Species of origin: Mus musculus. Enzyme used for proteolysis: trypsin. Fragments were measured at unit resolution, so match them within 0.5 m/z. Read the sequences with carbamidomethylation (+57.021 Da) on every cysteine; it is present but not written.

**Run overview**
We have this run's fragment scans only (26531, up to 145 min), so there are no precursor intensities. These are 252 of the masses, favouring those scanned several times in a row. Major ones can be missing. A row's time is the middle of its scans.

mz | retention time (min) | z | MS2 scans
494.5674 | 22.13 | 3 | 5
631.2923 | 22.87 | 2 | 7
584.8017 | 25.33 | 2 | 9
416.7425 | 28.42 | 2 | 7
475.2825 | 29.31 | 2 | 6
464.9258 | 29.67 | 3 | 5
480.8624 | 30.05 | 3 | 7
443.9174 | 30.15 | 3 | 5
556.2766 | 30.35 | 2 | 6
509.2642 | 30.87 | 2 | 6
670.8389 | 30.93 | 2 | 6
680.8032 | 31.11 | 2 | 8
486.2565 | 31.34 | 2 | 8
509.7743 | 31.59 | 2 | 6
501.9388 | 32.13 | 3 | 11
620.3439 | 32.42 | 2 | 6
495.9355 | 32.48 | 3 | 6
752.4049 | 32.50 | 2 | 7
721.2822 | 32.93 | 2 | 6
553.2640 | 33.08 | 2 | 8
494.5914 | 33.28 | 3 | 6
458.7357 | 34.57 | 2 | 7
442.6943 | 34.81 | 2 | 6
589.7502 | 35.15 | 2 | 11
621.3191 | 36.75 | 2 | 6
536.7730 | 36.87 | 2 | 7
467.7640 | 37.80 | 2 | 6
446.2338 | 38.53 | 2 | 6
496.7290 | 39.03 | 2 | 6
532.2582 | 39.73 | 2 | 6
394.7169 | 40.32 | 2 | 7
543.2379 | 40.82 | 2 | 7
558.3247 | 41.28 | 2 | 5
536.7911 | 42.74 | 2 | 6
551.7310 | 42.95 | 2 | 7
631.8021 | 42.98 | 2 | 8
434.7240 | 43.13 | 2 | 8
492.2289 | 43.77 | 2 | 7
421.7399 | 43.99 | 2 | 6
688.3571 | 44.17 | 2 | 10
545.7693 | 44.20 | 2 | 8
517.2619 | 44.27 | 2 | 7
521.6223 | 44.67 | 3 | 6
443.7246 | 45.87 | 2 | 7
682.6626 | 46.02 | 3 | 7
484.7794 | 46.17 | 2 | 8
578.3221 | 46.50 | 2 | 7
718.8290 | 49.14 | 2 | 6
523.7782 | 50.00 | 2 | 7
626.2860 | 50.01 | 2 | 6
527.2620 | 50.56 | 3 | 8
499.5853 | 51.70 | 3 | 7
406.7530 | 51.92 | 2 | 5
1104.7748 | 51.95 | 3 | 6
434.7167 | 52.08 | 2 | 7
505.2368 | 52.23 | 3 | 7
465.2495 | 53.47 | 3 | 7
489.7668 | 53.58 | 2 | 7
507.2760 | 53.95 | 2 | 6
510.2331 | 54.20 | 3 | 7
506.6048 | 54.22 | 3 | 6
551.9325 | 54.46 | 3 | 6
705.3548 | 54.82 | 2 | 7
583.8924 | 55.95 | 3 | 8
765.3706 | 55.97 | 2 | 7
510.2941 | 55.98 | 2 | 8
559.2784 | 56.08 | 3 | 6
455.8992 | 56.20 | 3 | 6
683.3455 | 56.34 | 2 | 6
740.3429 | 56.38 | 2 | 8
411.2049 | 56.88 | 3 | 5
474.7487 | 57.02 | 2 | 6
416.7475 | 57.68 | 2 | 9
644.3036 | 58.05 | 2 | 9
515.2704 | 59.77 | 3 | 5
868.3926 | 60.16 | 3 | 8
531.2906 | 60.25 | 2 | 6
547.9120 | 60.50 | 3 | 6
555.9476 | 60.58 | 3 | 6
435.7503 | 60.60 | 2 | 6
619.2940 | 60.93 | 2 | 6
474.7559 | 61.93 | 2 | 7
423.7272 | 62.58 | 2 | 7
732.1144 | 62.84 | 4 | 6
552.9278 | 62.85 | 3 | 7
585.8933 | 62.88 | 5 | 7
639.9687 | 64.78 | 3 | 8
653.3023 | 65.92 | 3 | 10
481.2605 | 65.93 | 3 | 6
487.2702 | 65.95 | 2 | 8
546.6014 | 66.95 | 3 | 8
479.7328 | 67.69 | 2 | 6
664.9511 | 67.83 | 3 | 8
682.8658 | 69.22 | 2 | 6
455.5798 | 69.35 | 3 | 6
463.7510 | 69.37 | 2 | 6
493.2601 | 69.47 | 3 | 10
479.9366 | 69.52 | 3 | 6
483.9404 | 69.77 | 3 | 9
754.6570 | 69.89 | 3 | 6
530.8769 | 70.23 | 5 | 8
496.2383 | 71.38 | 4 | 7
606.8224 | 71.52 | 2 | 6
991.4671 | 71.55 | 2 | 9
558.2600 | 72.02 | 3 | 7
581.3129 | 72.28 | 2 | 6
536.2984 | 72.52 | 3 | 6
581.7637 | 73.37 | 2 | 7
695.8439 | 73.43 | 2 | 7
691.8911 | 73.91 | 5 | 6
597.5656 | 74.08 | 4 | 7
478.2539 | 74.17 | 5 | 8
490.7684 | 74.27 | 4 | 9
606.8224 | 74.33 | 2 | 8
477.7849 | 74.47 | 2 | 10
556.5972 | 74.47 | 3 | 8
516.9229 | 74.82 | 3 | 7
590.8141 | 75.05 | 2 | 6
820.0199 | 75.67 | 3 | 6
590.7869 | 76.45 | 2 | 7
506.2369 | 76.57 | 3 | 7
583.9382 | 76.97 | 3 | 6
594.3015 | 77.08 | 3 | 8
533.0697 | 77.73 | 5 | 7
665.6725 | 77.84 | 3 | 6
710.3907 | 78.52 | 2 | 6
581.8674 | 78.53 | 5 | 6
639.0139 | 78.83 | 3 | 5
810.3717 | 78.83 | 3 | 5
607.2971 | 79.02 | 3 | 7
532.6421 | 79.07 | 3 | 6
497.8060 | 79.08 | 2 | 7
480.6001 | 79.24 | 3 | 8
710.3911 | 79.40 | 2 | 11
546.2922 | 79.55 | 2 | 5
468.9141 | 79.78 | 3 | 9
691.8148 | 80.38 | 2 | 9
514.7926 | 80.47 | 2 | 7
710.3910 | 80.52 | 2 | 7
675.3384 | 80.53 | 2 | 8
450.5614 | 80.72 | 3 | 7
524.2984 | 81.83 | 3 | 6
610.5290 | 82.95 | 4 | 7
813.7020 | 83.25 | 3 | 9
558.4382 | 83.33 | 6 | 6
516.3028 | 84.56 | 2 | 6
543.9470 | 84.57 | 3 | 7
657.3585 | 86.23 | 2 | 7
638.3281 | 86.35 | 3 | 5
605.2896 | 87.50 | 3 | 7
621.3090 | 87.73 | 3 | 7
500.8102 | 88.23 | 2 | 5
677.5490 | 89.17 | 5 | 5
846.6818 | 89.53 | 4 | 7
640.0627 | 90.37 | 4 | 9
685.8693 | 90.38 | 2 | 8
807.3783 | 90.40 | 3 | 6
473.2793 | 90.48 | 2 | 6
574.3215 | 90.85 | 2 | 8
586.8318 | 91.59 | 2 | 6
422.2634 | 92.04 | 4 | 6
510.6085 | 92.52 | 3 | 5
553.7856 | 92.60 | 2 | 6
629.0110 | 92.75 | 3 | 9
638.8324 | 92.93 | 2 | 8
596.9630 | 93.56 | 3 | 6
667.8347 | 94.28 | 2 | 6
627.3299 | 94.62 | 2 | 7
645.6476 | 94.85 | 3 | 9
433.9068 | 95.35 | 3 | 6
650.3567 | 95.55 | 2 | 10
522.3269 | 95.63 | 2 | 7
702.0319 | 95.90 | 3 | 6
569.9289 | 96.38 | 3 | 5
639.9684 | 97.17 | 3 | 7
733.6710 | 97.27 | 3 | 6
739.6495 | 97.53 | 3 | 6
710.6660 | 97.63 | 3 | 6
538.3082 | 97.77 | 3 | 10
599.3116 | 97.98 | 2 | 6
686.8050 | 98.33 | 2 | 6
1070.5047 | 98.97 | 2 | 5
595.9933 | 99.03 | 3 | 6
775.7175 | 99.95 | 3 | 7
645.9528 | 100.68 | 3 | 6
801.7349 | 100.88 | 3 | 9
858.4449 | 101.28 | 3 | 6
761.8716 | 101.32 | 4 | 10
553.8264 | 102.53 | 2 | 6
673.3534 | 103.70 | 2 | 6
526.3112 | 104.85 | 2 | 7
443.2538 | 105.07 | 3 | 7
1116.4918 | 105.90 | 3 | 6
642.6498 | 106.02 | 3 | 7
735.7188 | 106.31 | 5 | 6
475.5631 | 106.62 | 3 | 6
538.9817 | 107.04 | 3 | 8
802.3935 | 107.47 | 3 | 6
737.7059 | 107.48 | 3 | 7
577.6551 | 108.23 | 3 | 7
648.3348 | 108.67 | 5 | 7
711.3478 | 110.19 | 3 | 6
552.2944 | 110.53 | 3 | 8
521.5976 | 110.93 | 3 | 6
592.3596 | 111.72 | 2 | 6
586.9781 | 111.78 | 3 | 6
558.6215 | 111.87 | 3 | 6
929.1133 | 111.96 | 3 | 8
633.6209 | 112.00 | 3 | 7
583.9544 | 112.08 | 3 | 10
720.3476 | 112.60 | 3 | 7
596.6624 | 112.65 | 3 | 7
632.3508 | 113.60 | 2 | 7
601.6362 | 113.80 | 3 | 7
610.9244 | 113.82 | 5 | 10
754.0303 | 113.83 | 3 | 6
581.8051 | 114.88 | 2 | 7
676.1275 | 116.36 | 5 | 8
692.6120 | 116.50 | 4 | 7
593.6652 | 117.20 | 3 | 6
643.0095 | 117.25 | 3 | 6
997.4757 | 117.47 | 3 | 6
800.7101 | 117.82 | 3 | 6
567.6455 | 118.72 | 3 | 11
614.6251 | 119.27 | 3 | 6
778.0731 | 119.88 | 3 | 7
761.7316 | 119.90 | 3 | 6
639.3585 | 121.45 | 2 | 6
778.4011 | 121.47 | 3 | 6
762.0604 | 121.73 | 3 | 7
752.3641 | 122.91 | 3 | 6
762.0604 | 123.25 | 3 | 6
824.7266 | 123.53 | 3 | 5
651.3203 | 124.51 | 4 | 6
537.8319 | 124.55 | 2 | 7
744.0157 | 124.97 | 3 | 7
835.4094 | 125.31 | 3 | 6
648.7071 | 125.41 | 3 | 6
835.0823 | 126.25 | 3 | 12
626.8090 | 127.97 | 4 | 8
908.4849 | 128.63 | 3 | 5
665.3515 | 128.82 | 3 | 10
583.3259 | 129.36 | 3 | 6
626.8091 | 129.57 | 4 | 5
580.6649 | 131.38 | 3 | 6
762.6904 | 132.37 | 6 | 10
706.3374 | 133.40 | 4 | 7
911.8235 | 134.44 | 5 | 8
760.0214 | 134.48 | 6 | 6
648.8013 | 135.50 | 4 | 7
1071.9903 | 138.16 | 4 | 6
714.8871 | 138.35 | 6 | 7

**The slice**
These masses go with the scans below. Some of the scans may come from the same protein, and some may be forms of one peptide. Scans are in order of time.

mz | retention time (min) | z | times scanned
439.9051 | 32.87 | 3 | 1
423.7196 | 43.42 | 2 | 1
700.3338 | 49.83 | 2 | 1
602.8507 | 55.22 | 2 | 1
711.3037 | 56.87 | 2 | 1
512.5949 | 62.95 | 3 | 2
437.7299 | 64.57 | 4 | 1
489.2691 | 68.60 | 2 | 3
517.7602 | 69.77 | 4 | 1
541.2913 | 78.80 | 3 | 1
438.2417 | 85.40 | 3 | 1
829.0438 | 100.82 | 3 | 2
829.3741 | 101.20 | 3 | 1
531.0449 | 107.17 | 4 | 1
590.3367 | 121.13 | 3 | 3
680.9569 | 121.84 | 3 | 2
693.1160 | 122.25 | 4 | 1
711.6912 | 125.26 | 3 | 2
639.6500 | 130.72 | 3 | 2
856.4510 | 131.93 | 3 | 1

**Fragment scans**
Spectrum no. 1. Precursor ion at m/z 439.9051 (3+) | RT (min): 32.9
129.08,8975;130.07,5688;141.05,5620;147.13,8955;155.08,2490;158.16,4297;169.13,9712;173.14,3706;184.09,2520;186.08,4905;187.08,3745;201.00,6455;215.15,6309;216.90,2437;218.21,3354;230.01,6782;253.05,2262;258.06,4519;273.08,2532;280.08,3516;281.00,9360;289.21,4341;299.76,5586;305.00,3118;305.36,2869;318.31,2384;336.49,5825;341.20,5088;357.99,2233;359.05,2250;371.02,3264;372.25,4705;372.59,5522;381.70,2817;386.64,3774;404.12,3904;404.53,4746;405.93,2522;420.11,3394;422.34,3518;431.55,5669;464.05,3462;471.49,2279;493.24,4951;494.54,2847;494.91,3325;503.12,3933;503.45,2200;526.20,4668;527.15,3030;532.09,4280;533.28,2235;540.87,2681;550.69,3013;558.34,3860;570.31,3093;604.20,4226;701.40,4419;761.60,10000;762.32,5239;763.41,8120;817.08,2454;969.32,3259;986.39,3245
Interpretation: NAEELQTKVSAK (99%)
Source protein: Apolipoprotein A-IV (Apoa4, P06728)
Ions assigned: y1 +K at 147.13; y2 +A at 218.21; y3 +S at 305.00; y4 +V at 404.53; y7 +QTK at 761.60; y7^2 at 381.70; b2 +NA at 186.08; a2 at 158.16

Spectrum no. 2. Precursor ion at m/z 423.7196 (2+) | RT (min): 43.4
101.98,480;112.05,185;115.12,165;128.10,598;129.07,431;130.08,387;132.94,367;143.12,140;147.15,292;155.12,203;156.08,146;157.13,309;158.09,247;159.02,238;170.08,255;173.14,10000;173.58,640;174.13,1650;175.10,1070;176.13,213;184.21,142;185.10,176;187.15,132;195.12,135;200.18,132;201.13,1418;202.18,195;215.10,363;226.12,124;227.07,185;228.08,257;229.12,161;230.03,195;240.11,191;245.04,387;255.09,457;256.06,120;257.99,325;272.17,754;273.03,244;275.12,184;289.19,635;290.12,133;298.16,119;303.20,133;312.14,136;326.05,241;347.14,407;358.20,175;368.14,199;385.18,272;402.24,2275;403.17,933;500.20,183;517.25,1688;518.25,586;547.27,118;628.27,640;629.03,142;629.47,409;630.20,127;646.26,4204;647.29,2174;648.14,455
Interpretation: SLEDLNR (99%)
Source protein: Apolipoprotein A-IV (Apoa4, P06728)
Ions assigned: y1 +R at 175.10; y2 +N at 289.19; y3 +L at 402.24; y4 +D at 517.25; y5 +E at 646.26; b2 +SL at 201.13; y1-18 at 157.13; y2-17 at 272.17; y3-17 at 385.18; y5-18 at 628.27; a2 at 173.14; y4 13C at 518.25; y5 13C at 647.29

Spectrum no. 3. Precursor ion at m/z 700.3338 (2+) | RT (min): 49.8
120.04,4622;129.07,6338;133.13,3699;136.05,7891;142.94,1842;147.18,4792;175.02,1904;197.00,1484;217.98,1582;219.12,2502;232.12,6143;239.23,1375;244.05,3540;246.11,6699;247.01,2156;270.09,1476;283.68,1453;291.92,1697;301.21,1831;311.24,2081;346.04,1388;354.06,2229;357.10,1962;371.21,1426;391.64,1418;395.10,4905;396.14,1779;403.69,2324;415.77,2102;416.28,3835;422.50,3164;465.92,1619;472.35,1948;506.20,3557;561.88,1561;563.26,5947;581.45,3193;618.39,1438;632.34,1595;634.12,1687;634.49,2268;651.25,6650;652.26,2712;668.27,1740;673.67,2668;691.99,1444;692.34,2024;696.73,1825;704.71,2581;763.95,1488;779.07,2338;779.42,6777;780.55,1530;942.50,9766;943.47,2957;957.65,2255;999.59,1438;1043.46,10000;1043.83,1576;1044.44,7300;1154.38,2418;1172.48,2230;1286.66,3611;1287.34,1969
Interpretation: KDLTYSCRDNK (60%) / none of these (40%)
Source protein: Retinoic acid receptor RXR-beta (Rxrb, P28704), if the peptide is right
Ions assigned: y1 +K at 147.18; y5 at 692.34; y6 +S at 779.42; y7 +Y at 942.50; y8 +T at 1043.46; b2 +KD at 244.05; b5^2 +LTY at 311.24; y1-18 at 129.07; imm Y at 136.05; y6 13C at 780.55; y7 13C at 943.47

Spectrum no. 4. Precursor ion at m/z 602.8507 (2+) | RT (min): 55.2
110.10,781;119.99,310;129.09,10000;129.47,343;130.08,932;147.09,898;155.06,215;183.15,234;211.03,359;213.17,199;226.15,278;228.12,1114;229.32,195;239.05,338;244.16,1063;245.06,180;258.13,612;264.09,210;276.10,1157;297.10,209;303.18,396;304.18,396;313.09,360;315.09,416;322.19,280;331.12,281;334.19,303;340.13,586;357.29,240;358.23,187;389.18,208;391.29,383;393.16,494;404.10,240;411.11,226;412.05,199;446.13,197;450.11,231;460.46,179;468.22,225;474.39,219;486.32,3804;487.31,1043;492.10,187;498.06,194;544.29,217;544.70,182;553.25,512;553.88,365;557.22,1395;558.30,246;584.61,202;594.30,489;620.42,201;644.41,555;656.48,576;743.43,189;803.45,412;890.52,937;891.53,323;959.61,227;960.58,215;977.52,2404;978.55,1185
Interpretation: VKSSFVAPLEK (99%)
Source protein: Pigment epithelium-derived factor (Serpinf1, P97298)
Ions assigned: y1 +K at 147.09; y2 +E at 276.10; y3 +L at 389.18; y4 +P at 486.32; y5 +A at 557.22; y6 +V at 656.48; y7 +F at 803.45; y8 +S at 890.52; y9 +S at 977.52; y10^2 +K at 553.25; b2 +VK at 228.12; b3 +S at 315.09; y1-18 at 129.09; y2-18 at 258.13; y4-18 at 468.22; b2-17 at 211.03; b3-18 at 297.10; imm F at 119.99; y4 13C at 487.31; y5 13C at 558.30; y8 13C at 891.53; y9 13C at 978.55

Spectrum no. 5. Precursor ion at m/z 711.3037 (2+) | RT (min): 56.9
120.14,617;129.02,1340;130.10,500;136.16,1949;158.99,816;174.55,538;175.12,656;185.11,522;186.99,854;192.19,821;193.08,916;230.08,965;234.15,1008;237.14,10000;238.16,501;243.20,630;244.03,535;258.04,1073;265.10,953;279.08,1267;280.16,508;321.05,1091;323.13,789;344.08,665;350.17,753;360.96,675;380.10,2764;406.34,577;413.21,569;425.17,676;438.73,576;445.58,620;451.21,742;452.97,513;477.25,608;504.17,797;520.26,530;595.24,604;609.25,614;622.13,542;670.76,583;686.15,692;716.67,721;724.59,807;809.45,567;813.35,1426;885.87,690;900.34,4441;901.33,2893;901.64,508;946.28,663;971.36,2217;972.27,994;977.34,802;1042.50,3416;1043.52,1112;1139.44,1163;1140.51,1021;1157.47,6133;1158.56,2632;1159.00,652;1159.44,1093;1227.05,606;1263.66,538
Interpretation: TYDAASCEVSYR (99%)
Source protein: C-type lectin domain family 5 member A (Clec5a, Q9R007)
Ions assigned: y1 +R at 175.12; y3 +SY at 425.17; y6 +CEV at 813.35; y7 +S at 900.34; y8 +A at 971.36; y9 +A at 1042.50; y10 +D at 1157.47; b2 +TY at 265.10; b3 +D at 380.10; b4 +A at 451.21; b6 +AS at 609.25; y2-17 at 321.05; y10-18 at 1139.44; b5-18 at 504.17; a2 at 237.14; imm Y at 136.16; y7 13C at 901.33; y8 13C at 972.27; y9 13C at 1043.52; y10-18 13C at 1140.51; y10 13C at 1158.56

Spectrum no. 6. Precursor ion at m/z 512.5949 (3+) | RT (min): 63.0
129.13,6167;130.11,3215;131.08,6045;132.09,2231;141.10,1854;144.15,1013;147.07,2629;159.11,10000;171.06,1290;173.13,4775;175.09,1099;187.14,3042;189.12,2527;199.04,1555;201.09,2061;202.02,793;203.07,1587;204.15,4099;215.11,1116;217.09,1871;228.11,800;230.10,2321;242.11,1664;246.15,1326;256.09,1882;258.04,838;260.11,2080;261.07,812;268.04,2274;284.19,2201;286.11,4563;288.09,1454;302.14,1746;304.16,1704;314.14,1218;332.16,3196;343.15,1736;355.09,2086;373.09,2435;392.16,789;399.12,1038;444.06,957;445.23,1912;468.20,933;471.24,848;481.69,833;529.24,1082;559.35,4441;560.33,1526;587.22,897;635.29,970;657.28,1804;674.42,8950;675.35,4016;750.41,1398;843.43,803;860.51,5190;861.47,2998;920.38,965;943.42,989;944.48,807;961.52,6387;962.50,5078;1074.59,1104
Interpretation: MRRMSLIEEEGGK (40%) / ALADYENANKALDK (15%) / none of these (45%)
Another sequence also explains some of the peaks.
Ions assigned (best match): y1 +K at 147.07; y2 +G at 204.15; y3^2 +G at 131.08; y9 at 961.52; y9^2 at 481.69; b2 +MR at 288.09; b5^2 +RMS at 332.16; y1-18 at 129.13; a2 or y5^2 at 260.11; b7^2 or b11^3 at 445.23

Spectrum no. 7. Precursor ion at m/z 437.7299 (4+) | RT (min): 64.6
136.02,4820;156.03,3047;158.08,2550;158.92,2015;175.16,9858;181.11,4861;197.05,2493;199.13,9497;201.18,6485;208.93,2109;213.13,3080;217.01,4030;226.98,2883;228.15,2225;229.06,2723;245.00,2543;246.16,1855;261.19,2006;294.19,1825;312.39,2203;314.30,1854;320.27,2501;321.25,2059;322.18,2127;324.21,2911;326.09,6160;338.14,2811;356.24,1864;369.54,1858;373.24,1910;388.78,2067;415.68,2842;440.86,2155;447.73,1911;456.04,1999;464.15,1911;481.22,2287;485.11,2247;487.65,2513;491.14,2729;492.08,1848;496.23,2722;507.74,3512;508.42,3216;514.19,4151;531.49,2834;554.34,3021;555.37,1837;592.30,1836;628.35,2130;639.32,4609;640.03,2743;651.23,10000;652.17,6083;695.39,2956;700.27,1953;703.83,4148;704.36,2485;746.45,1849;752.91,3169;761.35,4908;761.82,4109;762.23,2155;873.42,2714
Interpretation: LLDELNRDKPDTYR (99%)
Source protein: Deoxyribonuclease-1 (Dnase1, P49183)
Ions assigned: y1 +R at 175.16; y2 +Y at 338.14; y4 +DT at 554.34; y5 +P at 651.23; y7^2 +DK at 447.73; y10^2 +LNR at 639.32; y11^2 +E at 703.83; y12^2 +D at 761.35; b8^2 at 485.11; y1-17 at 158.08; b3-18 at 324.21; a2 at 199.13; imm Y at 136.02

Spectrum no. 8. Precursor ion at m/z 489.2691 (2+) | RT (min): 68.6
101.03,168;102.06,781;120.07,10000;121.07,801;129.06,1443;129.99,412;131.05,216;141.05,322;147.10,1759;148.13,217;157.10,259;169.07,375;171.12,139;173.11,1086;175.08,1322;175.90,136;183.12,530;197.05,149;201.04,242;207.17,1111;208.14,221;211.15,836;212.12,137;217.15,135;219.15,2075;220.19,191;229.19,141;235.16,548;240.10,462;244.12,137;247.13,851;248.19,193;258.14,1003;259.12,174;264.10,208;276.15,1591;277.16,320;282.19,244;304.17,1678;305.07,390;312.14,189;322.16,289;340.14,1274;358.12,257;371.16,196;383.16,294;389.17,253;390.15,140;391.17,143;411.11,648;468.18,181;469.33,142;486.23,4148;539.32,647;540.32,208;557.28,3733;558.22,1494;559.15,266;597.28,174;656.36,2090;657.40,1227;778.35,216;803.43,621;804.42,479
Compared with scan 4, this peptide measures about 227.16 Da lighter. Recurring here: that scan's y1, y2, y3, y4, y5 and y6.
Interpretation: SSFVAPLEK (99%)
Source protein: Pigment epithelium-derived factor (Serpinf1, P97298)
Ions assigned: y1 +K at 147.10; y2 +E at 276.15; y3 +L at 389.17; y4 +P at 486.23; y5 +A at 557.28; y6 +V at 656.36; b2 +SS at 175.08; b3 +F at 322.16; y1-18 at 129.06; y2-18 at 258.14; y5-18 at 539.32; b2-18 at 157.10; b3-18 at 304.17; imm F at 120.07; y5 13C at 558.22

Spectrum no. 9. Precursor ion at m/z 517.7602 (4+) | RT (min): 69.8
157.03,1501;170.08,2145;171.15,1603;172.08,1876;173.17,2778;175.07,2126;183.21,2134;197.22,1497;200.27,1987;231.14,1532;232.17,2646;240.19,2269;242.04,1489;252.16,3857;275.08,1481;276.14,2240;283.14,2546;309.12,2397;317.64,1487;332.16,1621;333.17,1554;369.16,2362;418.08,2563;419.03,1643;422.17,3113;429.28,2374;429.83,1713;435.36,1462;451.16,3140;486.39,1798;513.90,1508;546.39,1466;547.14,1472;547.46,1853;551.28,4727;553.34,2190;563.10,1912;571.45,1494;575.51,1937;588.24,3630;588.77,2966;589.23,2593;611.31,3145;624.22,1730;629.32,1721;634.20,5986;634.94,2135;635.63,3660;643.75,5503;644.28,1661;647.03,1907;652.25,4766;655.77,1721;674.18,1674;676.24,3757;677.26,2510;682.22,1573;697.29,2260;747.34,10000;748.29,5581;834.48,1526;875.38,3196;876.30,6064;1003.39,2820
Interpretation: NHGLETLQATQKAEEWGR (99%)
Source protein: Serum amyloid A-4 protein (Saa4, P31532)
Ions assigned: y1 +R at 175.07; y2 +G at 232.17; y3 +W at 418.08; y4 +E at 547.14; y5 +E at 676.24; y6 +A at 747.34; y7 +K at 875.38; y8 +Q at 1003.39; y9^3 +T at 369.16; y10^2 +A at 588.24; b2 +NH at 252.16; b3 +G at 309.12; b4 +L at 422.17; b5 +E at 551.28; b5^2 at 276.14; b13^2 at 697.29; y1-18 at 157.03; b6 or y11^2 at 652.25; y6 13C at 748.29

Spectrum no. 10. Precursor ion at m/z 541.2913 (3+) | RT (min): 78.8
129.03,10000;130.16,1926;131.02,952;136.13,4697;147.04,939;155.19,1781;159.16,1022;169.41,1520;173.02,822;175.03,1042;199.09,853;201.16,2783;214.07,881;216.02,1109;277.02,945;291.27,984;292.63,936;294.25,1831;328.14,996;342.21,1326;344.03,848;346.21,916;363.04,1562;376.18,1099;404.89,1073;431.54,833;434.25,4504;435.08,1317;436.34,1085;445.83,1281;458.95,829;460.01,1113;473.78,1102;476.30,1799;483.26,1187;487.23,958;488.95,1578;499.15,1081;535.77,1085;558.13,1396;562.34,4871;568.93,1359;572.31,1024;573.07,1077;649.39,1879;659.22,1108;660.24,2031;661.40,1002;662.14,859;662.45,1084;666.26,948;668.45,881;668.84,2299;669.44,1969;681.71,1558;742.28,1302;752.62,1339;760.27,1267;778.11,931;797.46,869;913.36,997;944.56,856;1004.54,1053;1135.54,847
Interpretation: GTKSLMDEVVKATSR (99%)
Source protein: Phosphoglycerate kinase 1 (Pgk1, P09411)
Ions assigned: y1 +R at 175.03; y3 +TS at 363.04; y4 +A at 434.25; y5 +K at 562.34; y7 +VV at 760.27; y9 +DE at 1004.54; y10 +M at 1135.54; y12^2 +SL at 668.45; b2 +GT at 159.16; b5 +KSL at 487.23; b8^2 +MDE at 431.54; y4 13C at 435.08

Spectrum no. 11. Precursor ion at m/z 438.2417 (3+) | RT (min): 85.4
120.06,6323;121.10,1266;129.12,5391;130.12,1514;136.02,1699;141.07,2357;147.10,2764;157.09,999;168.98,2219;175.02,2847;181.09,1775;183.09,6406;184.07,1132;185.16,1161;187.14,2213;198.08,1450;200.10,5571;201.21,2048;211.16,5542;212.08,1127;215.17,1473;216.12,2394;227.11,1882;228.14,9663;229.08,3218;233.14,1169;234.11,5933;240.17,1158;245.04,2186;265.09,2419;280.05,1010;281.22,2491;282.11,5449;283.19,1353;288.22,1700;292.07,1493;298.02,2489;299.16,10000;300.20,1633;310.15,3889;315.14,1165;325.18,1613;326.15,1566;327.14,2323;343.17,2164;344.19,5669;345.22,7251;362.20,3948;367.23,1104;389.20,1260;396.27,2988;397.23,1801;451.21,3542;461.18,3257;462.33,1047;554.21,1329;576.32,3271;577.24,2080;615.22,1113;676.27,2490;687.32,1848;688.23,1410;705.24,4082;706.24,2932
Interpretation: NLAPLVEDVQSK (99%)
Source protein: Apolipoprotein A-IV (Apoa4, P06728)
Ions assigned: y1 +K at 147.10; y2 +S at 234.11; y3 +Q at 362.20; y4 +V at 461.18; y5 +D at 576.32; y6 +E at 705.24; b2 +NL at 228.14; b3 +A at 299.16; b4 +P at 396.27; y1-18 at 129.12; y2-18 at 216.12; b3-17 at 282.11; a2 at 200.10; y4 13C at 462.33

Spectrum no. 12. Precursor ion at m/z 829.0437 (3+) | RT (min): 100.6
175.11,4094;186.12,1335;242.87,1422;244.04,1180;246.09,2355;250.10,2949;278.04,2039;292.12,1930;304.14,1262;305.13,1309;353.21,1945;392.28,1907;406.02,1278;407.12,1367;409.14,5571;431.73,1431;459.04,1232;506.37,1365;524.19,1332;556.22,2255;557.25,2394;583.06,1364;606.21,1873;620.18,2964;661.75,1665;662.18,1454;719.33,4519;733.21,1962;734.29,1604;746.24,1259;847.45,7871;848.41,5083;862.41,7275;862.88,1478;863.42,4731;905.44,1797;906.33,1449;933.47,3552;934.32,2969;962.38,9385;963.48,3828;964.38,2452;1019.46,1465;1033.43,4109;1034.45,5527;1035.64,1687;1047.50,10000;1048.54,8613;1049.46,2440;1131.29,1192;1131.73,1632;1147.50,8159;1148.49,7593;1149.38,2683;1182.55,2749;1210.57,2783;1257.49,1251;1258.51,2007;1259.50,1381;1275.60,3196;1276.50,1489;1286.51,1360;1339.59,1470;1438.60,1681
Interpretation: AYRDNLEANYQNADQYFYAR (99%)
Source protein: Serum amyloid A-4 protein (Saa4, P31532)
Ions assigned: y1 +R at 175.11; y2 +A at 246.09; y3 +Y at 409.14; y4 +F at 556.22; y5 +Y at 719.33; y6 +Q at 847.45; y7 +D at 962.38; y8 +A at 1033.43; y9 +N at 1147.50; y10 +Q at 1275.60; y11 +Y at 1438.60; b4 at 506.37; b5 +N at 620.18; b6 +L at 733.21; b7 +E at 862.41; b7^2 at 431.73; b9 +AN at 1047.50; b9^2 at 524.19; b10 +Y at 1210.57; b10^2 at 606.21; y3-17 at 392.28; y10-17 at 1258.51; a8 at 905.44; a9 at 1019.46; b8 or y15^2 at 933.47; y6 13C at 848.41; y7 13C at 963.48; y10-17 13C at 1259.50; y10 13C at 1276.50

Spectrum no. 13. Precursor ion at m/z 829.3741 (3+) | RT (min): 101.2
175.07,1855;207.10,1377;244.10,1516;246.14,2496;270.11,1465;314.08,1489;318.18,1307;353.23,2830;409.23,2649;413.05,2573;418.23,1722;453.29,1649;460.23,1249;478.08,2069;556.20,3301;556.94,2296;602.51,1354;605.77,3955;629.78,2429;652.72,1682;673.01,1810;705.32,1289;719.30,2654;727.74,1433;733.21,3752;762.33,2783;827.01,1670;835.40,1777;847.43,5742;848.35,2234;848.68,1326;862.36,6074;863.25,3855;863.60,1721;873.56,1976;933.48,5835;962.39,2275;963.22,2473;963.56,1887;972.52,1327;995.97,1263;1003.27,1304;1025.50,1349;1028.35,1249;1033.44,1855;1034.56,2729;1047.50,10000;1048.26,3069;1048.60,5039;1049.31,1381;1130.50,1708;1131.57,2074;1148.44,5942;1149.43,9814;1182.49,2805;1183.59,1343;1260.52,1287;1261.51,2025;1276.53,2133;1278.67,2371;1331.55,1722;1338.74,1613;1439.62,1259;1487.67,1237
Compared with scan 12, the neutral mass is about 0.99 Da heavier. Shared peaks include scan 12's y1, y2, y3, y4, y5, y6, y7 and y8.
Interpretation: AYRDNLEANYQN(+0.98)ADQYFYAR (75%) / AYRDNLEANYQNADQ(+0.98)YFYAR (15%)
The peaks do not settle the modification site.
Source protein: Serum amyloid A-4 protein (Saa4, P31532)
Ions assigned (best match): y1 +R at 175.07; y2 +A at 246.14; y3 +Y at 409.23; y4 +F at 556.20; y5 +Y at 719.30; y6 +Q at 847.43; y7 +D at 962.39; y8 +A at 1033.44; y9 +N(+0.98) at 1148.44; y10 +Q at 1276.53; y11 +Y at 1439.62; b6 at 733.21; b7 +E at 862.36; b8 +A at 933.48; b9 +N at 1047.50; b10^2 +Y at 605.77; b12^2 +QN(+0.98) at 727.74; y9-18 at 1130.50; y10-18^2 at 629.78; a2 at 207.10; a6 at 705.32; y6 13C at 848.35; b7 13C at 863.25

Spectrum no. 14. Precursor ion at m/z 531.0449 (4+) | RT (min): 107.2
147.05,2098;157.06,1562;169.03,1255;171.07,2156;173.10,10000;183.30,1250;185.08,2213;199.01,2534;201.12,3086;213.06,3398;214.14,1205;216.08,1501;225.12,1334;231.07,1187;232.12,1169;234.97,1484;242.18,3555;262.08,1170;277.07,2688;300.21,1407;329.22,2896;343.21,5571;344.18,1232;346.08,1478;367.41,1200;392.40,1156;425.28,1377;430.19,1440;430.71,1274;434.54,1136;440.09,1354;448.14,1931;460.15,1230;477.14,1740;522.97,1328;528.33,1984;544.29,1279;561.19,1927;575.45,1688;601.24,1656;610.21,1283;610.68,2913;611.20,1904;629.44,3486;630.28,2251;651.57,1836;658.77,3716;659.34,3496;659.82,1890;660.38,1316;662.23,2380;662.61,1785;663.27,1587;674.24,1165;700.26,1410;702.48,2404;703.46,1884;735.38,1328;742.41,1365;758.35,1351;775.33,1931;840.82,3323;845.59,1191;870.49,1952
Interpretation: LQSLFESPDFSKITGKPVK (99%)
Source protein: Pigment epithelium-derived factor (Serpinf1, P97298)
Ions assigned: y1 +K at 147.05; y3 +PV at 343.21; y5 +GK at 528.33; y6 +T at 629.44; y7 +I at 742.41; y8 +K at 870.49; y12^2 at 658.77; y13^2 +S at 702.48; y15^2 +FE at 840.82; b2 +LQ at 242.18; b3 +S at 329.22; b2-17 at 225.12

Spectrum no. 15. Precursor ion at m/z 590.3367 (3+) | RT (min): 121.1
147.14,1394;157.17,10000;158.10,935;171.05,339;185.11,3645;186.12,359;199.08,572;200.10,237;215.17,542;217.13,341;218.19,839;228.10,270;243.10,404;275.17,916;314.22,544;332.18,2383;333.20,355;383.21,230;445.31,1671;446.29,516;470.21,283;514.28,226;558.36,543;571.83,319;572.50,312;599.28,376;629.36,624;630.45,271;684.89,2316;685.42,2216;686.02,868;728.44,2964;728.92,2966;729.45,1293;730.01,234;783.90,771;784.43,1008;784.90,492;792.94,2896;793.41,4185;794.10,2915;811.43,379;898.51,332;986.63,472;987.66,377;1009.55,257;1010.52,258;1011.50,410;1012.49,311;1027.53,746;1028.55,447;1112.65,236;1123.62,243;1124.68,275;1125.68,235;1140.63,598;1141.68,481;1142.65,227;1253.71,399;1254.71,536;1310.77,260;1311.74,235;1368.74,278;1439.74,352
Interpretation: ALESPERPFLAILGGAK (99%)
Source protein: Phosphoglycerate kinase 1 (Pgk1, P09411)
Ions assigned: y1 +K at 147.14; y2 +A at 218.19; y3 +G at 275.17; y4 +G at 332.18; y5 +L at 445.31; y6 +I at 558.36; y7 +A at 629.36; y10 +PFL at 986.63; y11^2 +R at 571.83; y13 +PE at 1368.74; y13^2 at 684.89; y14^2 +S at 728.44; y15^2 +E at 793.41; b2 +AL at 185.11; b9 at 1027.53; b9^2 at 514.28; b10 +L at 1140.63; y12-18 at 1253.71; y12-17 at 1254.71; b4-18 at 383.21; b9-18 at 1009.55; b9-17 at 1010.52; b10-17 at 1123.62; a2 at 157.17; a6 at 599.28; y15-17^2 or y15-18^2 at 784.43; y5 13C at 446.29; y7 13C at 630.45; y10 13C at 987.66; b9 13C at 1028.55; b10 13C at 1141.68

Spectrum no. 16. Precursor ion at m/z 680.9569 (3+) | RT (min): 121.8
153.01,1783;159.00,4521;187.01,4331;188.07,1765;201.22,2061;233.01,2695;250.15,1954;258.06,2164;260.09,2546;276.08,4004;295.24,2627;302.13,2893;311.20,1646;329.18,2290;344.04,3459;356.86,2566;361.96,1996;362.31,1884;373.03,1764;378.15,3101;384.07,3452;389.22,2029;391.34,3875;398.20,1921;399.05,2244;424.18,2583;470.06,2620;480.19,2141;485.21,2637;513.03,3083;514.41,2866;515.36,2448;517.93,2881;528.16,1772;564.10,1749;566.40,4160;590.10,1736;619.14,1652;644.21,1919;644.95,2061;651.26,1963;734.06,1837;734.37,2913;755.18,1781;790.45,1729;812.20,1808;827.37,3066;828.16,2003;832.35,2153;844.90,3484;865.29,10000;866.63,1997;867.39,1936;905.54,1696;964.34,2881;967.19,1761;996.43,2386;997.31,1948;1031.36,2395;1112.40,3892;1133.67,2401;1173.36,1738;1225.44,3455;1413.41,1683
Interpretation: GTCTLPSVNDMMDDIDEK (99%)
Source protein: Flavin-containing monooxygenase 3 (Fmo3, P97501)
Ions assigned: y2 +EK at 276.08; y5 +DID at 619.14; y6 +D at 734.37; y7 +M at 865.29; y8 +M at 996.43; y10 +ND at 1225.44; y13^2 +PSV at 755.18; b2 +GT at 159.00; y2-18 at 258.06; b10-18^2 at 514.41

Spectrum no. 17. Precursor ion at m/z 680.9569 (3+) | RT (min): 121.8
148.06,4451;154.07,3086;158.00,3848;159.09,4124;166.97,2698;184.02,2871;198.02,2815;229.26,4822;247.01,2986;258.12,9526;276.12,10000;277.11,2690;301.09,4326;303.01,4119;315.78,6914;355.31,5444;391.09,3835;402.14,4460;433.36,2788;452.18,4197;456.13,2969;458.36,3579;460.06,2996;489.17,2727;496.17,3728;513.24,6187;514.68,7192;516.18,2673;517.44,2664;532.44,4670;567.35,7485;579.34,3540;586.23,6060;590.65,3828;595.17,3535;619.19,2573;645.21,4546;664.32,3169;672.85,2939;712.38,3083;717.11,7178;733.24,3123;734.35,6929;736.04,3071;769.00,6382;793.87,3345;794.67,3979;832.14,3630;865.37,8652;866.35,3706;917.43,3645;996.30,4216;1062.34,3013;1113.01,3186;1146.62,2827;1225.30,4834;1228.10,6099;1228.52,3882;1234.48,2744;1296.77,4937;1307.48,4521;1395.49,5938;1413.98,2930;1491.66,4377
The same precursor as scan 16 and at about the same time. Recurring here: scan 16's b2, y2, y5, y6, y7, y8 and y10.
Interpretation: GTCTLPSVNDMMDDIDEK (99%)
Source protein: Flavin-containing monooxygenase 3 (Fmo3, P97501)
Ions assigned: y2 +EK at 276.12; y3 +D at 391.09; y5 +DI at 619.19; y6 +D at 734.35; y7 +M at 865.37; y7^2 at 433.36; y8 +M at 996.30; y10 +ND at 1225.30; b2 +GT at 159.09; b12 at 1307.48; b5-17 at 516.18; y7 13C at 866.35

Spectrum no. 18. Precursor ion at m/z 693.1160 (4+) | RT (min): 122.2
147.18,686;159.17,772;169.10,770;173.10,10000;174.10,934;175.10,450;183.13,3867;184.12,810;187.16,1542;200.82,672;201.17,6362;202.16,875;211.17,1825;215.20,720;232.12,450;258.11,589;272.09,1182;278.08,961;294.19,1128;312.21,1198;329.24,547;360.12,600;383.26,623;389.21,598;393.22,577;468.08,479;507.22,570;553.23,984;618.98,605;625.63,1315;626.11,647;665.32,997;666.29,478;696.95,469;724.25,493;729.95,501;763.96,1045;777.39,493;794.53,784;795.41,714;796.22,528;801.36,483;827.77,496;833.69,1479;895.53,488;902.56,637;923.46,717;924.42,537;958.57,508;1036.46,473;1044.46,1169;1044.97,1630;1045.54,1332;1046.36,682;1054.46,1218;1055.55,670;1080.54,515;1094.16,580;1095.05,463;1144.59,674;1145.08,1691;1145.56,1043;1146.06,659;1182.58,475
Interpretation: SLAPLTVGVQEKLNHQMEGLAFQMK (99%)
Source protein: Apolipoprotein A-IV (Apoa4, P06728)
Ions assigned: y1 +K at 147.18; y2 +M at 278.08; y4 +FQ at 553.23; y8 at 923.46; y9 +M at 1054.46; y15^2 at 902.56; y18^2 +GVQ at 1044.97; y19^2 +V at 1094.16; y20^2 +T at 1144.59; y22^3 +PL at 833.69; b2 +SL at 201.17; b3 +A at 272.09; y7-17 at 777.39; y9-18 at 1036.46; b2-18 at 183.13; b7-17 at 665.32; a2 at 173.10; b7-17 13C at 666.29; y8 13C at 924.42; y9 13C at 1055.55

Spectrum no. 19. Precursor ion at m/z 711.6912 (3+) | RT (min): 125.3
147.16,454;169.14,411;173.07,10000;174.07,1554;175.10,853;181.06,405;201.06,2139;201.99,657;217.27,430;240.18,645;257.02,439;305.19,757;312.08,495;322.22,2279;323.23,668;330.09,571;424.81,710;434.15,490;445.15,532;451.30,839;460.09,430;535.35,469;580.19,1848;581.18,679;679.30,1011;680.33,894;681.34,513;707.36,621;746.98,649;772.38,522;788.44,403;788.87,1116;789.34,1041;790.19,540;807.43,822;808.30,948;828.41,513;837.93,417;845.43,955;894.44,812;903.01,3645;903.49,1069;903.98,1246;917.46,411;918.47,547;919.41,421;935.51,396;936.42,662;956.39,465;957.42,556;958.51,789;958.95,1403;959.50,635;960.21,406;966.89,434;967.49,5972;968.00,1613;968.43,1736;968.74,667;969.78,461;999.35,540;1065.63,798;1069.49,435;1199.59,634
Interpretation: SLEDLNRQLEQQVEEFR (99%)
Source protein: Apolipoprotein A-IV (Apoa4, P06728)
Ions assigned: y1 +R at 175.10; y2 +F at 322.22; y3 +E at 451.30; y4 +E at 580.19; y5 +V at 679.30; y6 +Q at 807.43; y7 +Q at 935.51; y12^2 at 788.87; y13^2 +L at 845.43; y15^2 +ED at 966.89; b2 +SL at 201.06; b3 +E at 330.09; b4 +D at 445.15; b7 +LNR at 828.41; b8 +Q at 956.39; b9 +L at 1069.49; b9^2 at 535.35; y2-17 at 305.19; y3-17 at 434.15; y6-18 at 789.34; y7-18 at 917.46; y7-17 at 918.47; b3-18 at 312.08; a2 at 173.07; y4 13C at 581.18; y6-18 13C at 790.19

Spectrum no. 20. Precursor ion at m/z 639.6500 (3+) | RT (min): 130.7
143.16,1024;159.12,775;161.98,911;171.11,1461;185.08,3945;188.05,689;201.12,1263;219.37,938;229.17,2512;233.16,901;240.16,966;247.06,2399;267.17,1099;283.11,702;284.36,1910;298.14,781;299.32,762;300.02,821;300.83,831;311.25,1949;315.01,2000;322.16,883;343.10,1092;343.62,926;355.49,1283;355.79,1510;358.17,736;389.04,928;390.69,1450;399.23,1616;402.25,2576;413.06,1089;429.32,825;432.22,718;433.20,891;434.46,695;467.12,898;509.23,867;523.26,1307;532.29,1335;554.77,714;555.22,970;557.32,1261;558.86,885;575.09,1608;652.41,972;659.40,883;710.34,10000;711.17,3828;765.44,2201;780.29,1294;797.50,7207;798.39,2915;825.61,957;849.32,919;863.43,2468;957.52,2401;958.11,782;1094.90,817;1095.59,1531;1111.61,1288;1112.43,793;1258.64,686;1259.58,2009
Interpretation: LAVEVFFGPCSPYQFR (99%)
Source protein: Flavin-containing monooxygenase 3 (Fmo3, P97501)
Ions assigned: y2 +FR at 322.16; y5 +PYQ at 710.34; y5^2 at 355.79; y6 +S at 797.50; y7 +C at 957.52; y9 +GP at 1111.61; y10 +F at 1258.64; b2 +LA at 185.08; b3 +V at 284.36; b6 +EVF at 659.40; y5 13C at 711.17; y6 13C at 798.39; y9 13C at 1112.43

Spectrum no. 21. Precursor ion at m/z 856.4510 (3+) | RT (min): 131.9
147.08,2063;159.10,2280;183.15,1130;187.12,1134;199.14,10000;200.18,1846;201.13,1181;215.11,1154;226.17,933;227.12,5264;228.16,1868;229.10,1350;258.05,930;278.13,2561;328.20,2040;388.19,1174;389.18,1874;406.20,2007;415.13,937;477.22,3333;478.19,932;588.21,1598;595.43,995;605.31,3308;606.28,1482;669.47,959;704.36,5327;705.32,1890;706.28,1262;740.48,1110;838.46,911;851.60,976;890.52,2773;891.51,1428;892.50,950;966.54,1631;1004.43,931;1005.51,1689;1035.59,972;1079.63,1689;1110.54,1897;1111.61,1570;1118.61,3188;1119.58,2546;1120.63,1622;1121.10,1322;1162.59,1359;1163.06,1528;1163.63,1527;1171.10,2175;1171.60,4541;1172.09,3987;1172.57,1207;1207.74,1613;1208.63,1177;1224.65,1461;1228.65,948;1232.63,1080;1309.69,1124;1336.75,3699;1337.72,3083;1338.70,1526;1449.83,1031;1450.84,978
Interpretation: ILTGNPRVDLQEINNWVQAQMK (99%)
Source protein: Pigment epithelium-derived factor (Serpinf1, P97298)
Ions assigned: y1 +K at 147.08; y2 +M at 278.13; y3 +Q at 406.20; y4 +A at 477.22; y5 +Q at 605.31; y6 +V at 704.36; y7 +W at 890.52; y8 +N at 1004.43; y9 +N at 1118.61; y20^2 at 1171.10; b2 +IL at 227.12; b3 +T at 328.20; b8 at 851.60; b9 +D at 966.54; b10 +L at 1079.63; b11 +Q at 1207.74; b12 +E at 1336.75; b13 +I at 1449.83; y3-18 at 388.19; y3-17 at 389.18; b11-18^2 at 595.43; a2 at 199.14; imm W at 159.10; y4 13C at 478.19; y5 13C at 606.28; y6 13C at 705.32; y7 13C at 891.51; y9 13C at 1119.58; b11 13C at 1208.63; b12 13C at 1337.72; b13 13C at 1450.84

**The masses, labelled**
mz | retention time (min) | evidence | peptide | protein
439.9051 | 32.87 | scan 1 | NAEELQTKVSAK | Apoa4
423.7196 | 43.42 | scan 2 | SLEDLNR | Apoa4
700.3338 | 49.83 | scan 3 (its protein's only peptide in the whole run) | KDLTYSCRDNK (uncertain) | Rxrb, if the peptide is right (rests on one peptide)
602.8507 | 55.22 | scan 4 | VKSSFVAPLEK | Serpinf1
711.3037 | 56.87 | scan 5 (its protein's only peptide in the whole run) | TYDAASCEVSYR | Clec5a (rests on one peptide)
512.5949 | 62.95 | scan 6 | MRRMSLIEEEGGK (only a guess) | -
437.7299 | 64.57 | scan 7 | LLDELNRDKPDTYR | Dnase1
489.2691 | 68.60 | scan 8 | SSFVAPLEK | Serpinf1
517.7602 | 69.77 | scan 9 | NHGLETLQATQKAEEWGR | Saa4
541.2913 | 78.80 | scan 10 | GTKSLMDEVVKATSR | Pgk1
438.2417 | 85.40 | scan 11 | NLAPLVEDVQSK | Apoa4
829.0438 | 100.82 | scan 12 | AYRDNLEANYQNADQYFYAR | Saa4
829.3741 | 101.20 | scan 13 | AYRDNLEANYQN(+0.98)ADQYFYAR (site uncertain) | Saa4
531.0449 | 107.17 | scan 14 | LQSLFESPDFSKITGKPVK | Serpinf1
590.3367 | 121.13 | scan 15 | ALESPERPFLAILGGAK | Pgk1
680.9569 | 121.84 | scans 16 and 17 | GTCTLPSVNDMMDDIDEK | Fmo3
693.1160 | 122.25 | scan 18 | SLAPLTVGVQEKLNHQMEGLAFQMK | Apoa4
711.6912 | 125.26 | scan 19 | SLEDLNRQLEQQVEEFR | Apoa4
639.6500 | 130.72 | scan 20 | LAVEVFFGPCSPYQFR | Fmo3
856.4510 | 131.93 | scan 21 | ILTGNPRVDLQEINNWVQAQMK | Serpinf1

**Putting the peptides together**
- Scans 1, 2, 11, 18 and 19: 5 peptides of Apolipoprotein A-IV (Apoa4, P06728). These scans cover residues 222-246, 248-259, 266-277 and 288-304 of its 395 residues.
- Scans 4, 8, 14 and 21: 4 peptides of Pigment epithelium-derived factor (Serpinf1, P97298). These scans cover residues 149-159, 167-188 and 333-351 of its 417 residues.
- Scans 9, 12 and 13: 2 peptides of Serum amyloid A-4 protein (Saa4, P31532). These scans cover residues 38-57 and 96-113 of its 130 residues.
- Scans 10 and 15: 2 peptides of Phosphoglycerate kinase 1 (Pgk1, P09411). These scans cover residues 200-216 and 351-365 of its 417 residues.
- Scans 16, 17 and 20: 2 peptides of Flavin-containing monooxygenase 3 (Fmo3, P97501). These scans cover residues 395-412 and 457-472 of its 534 residues.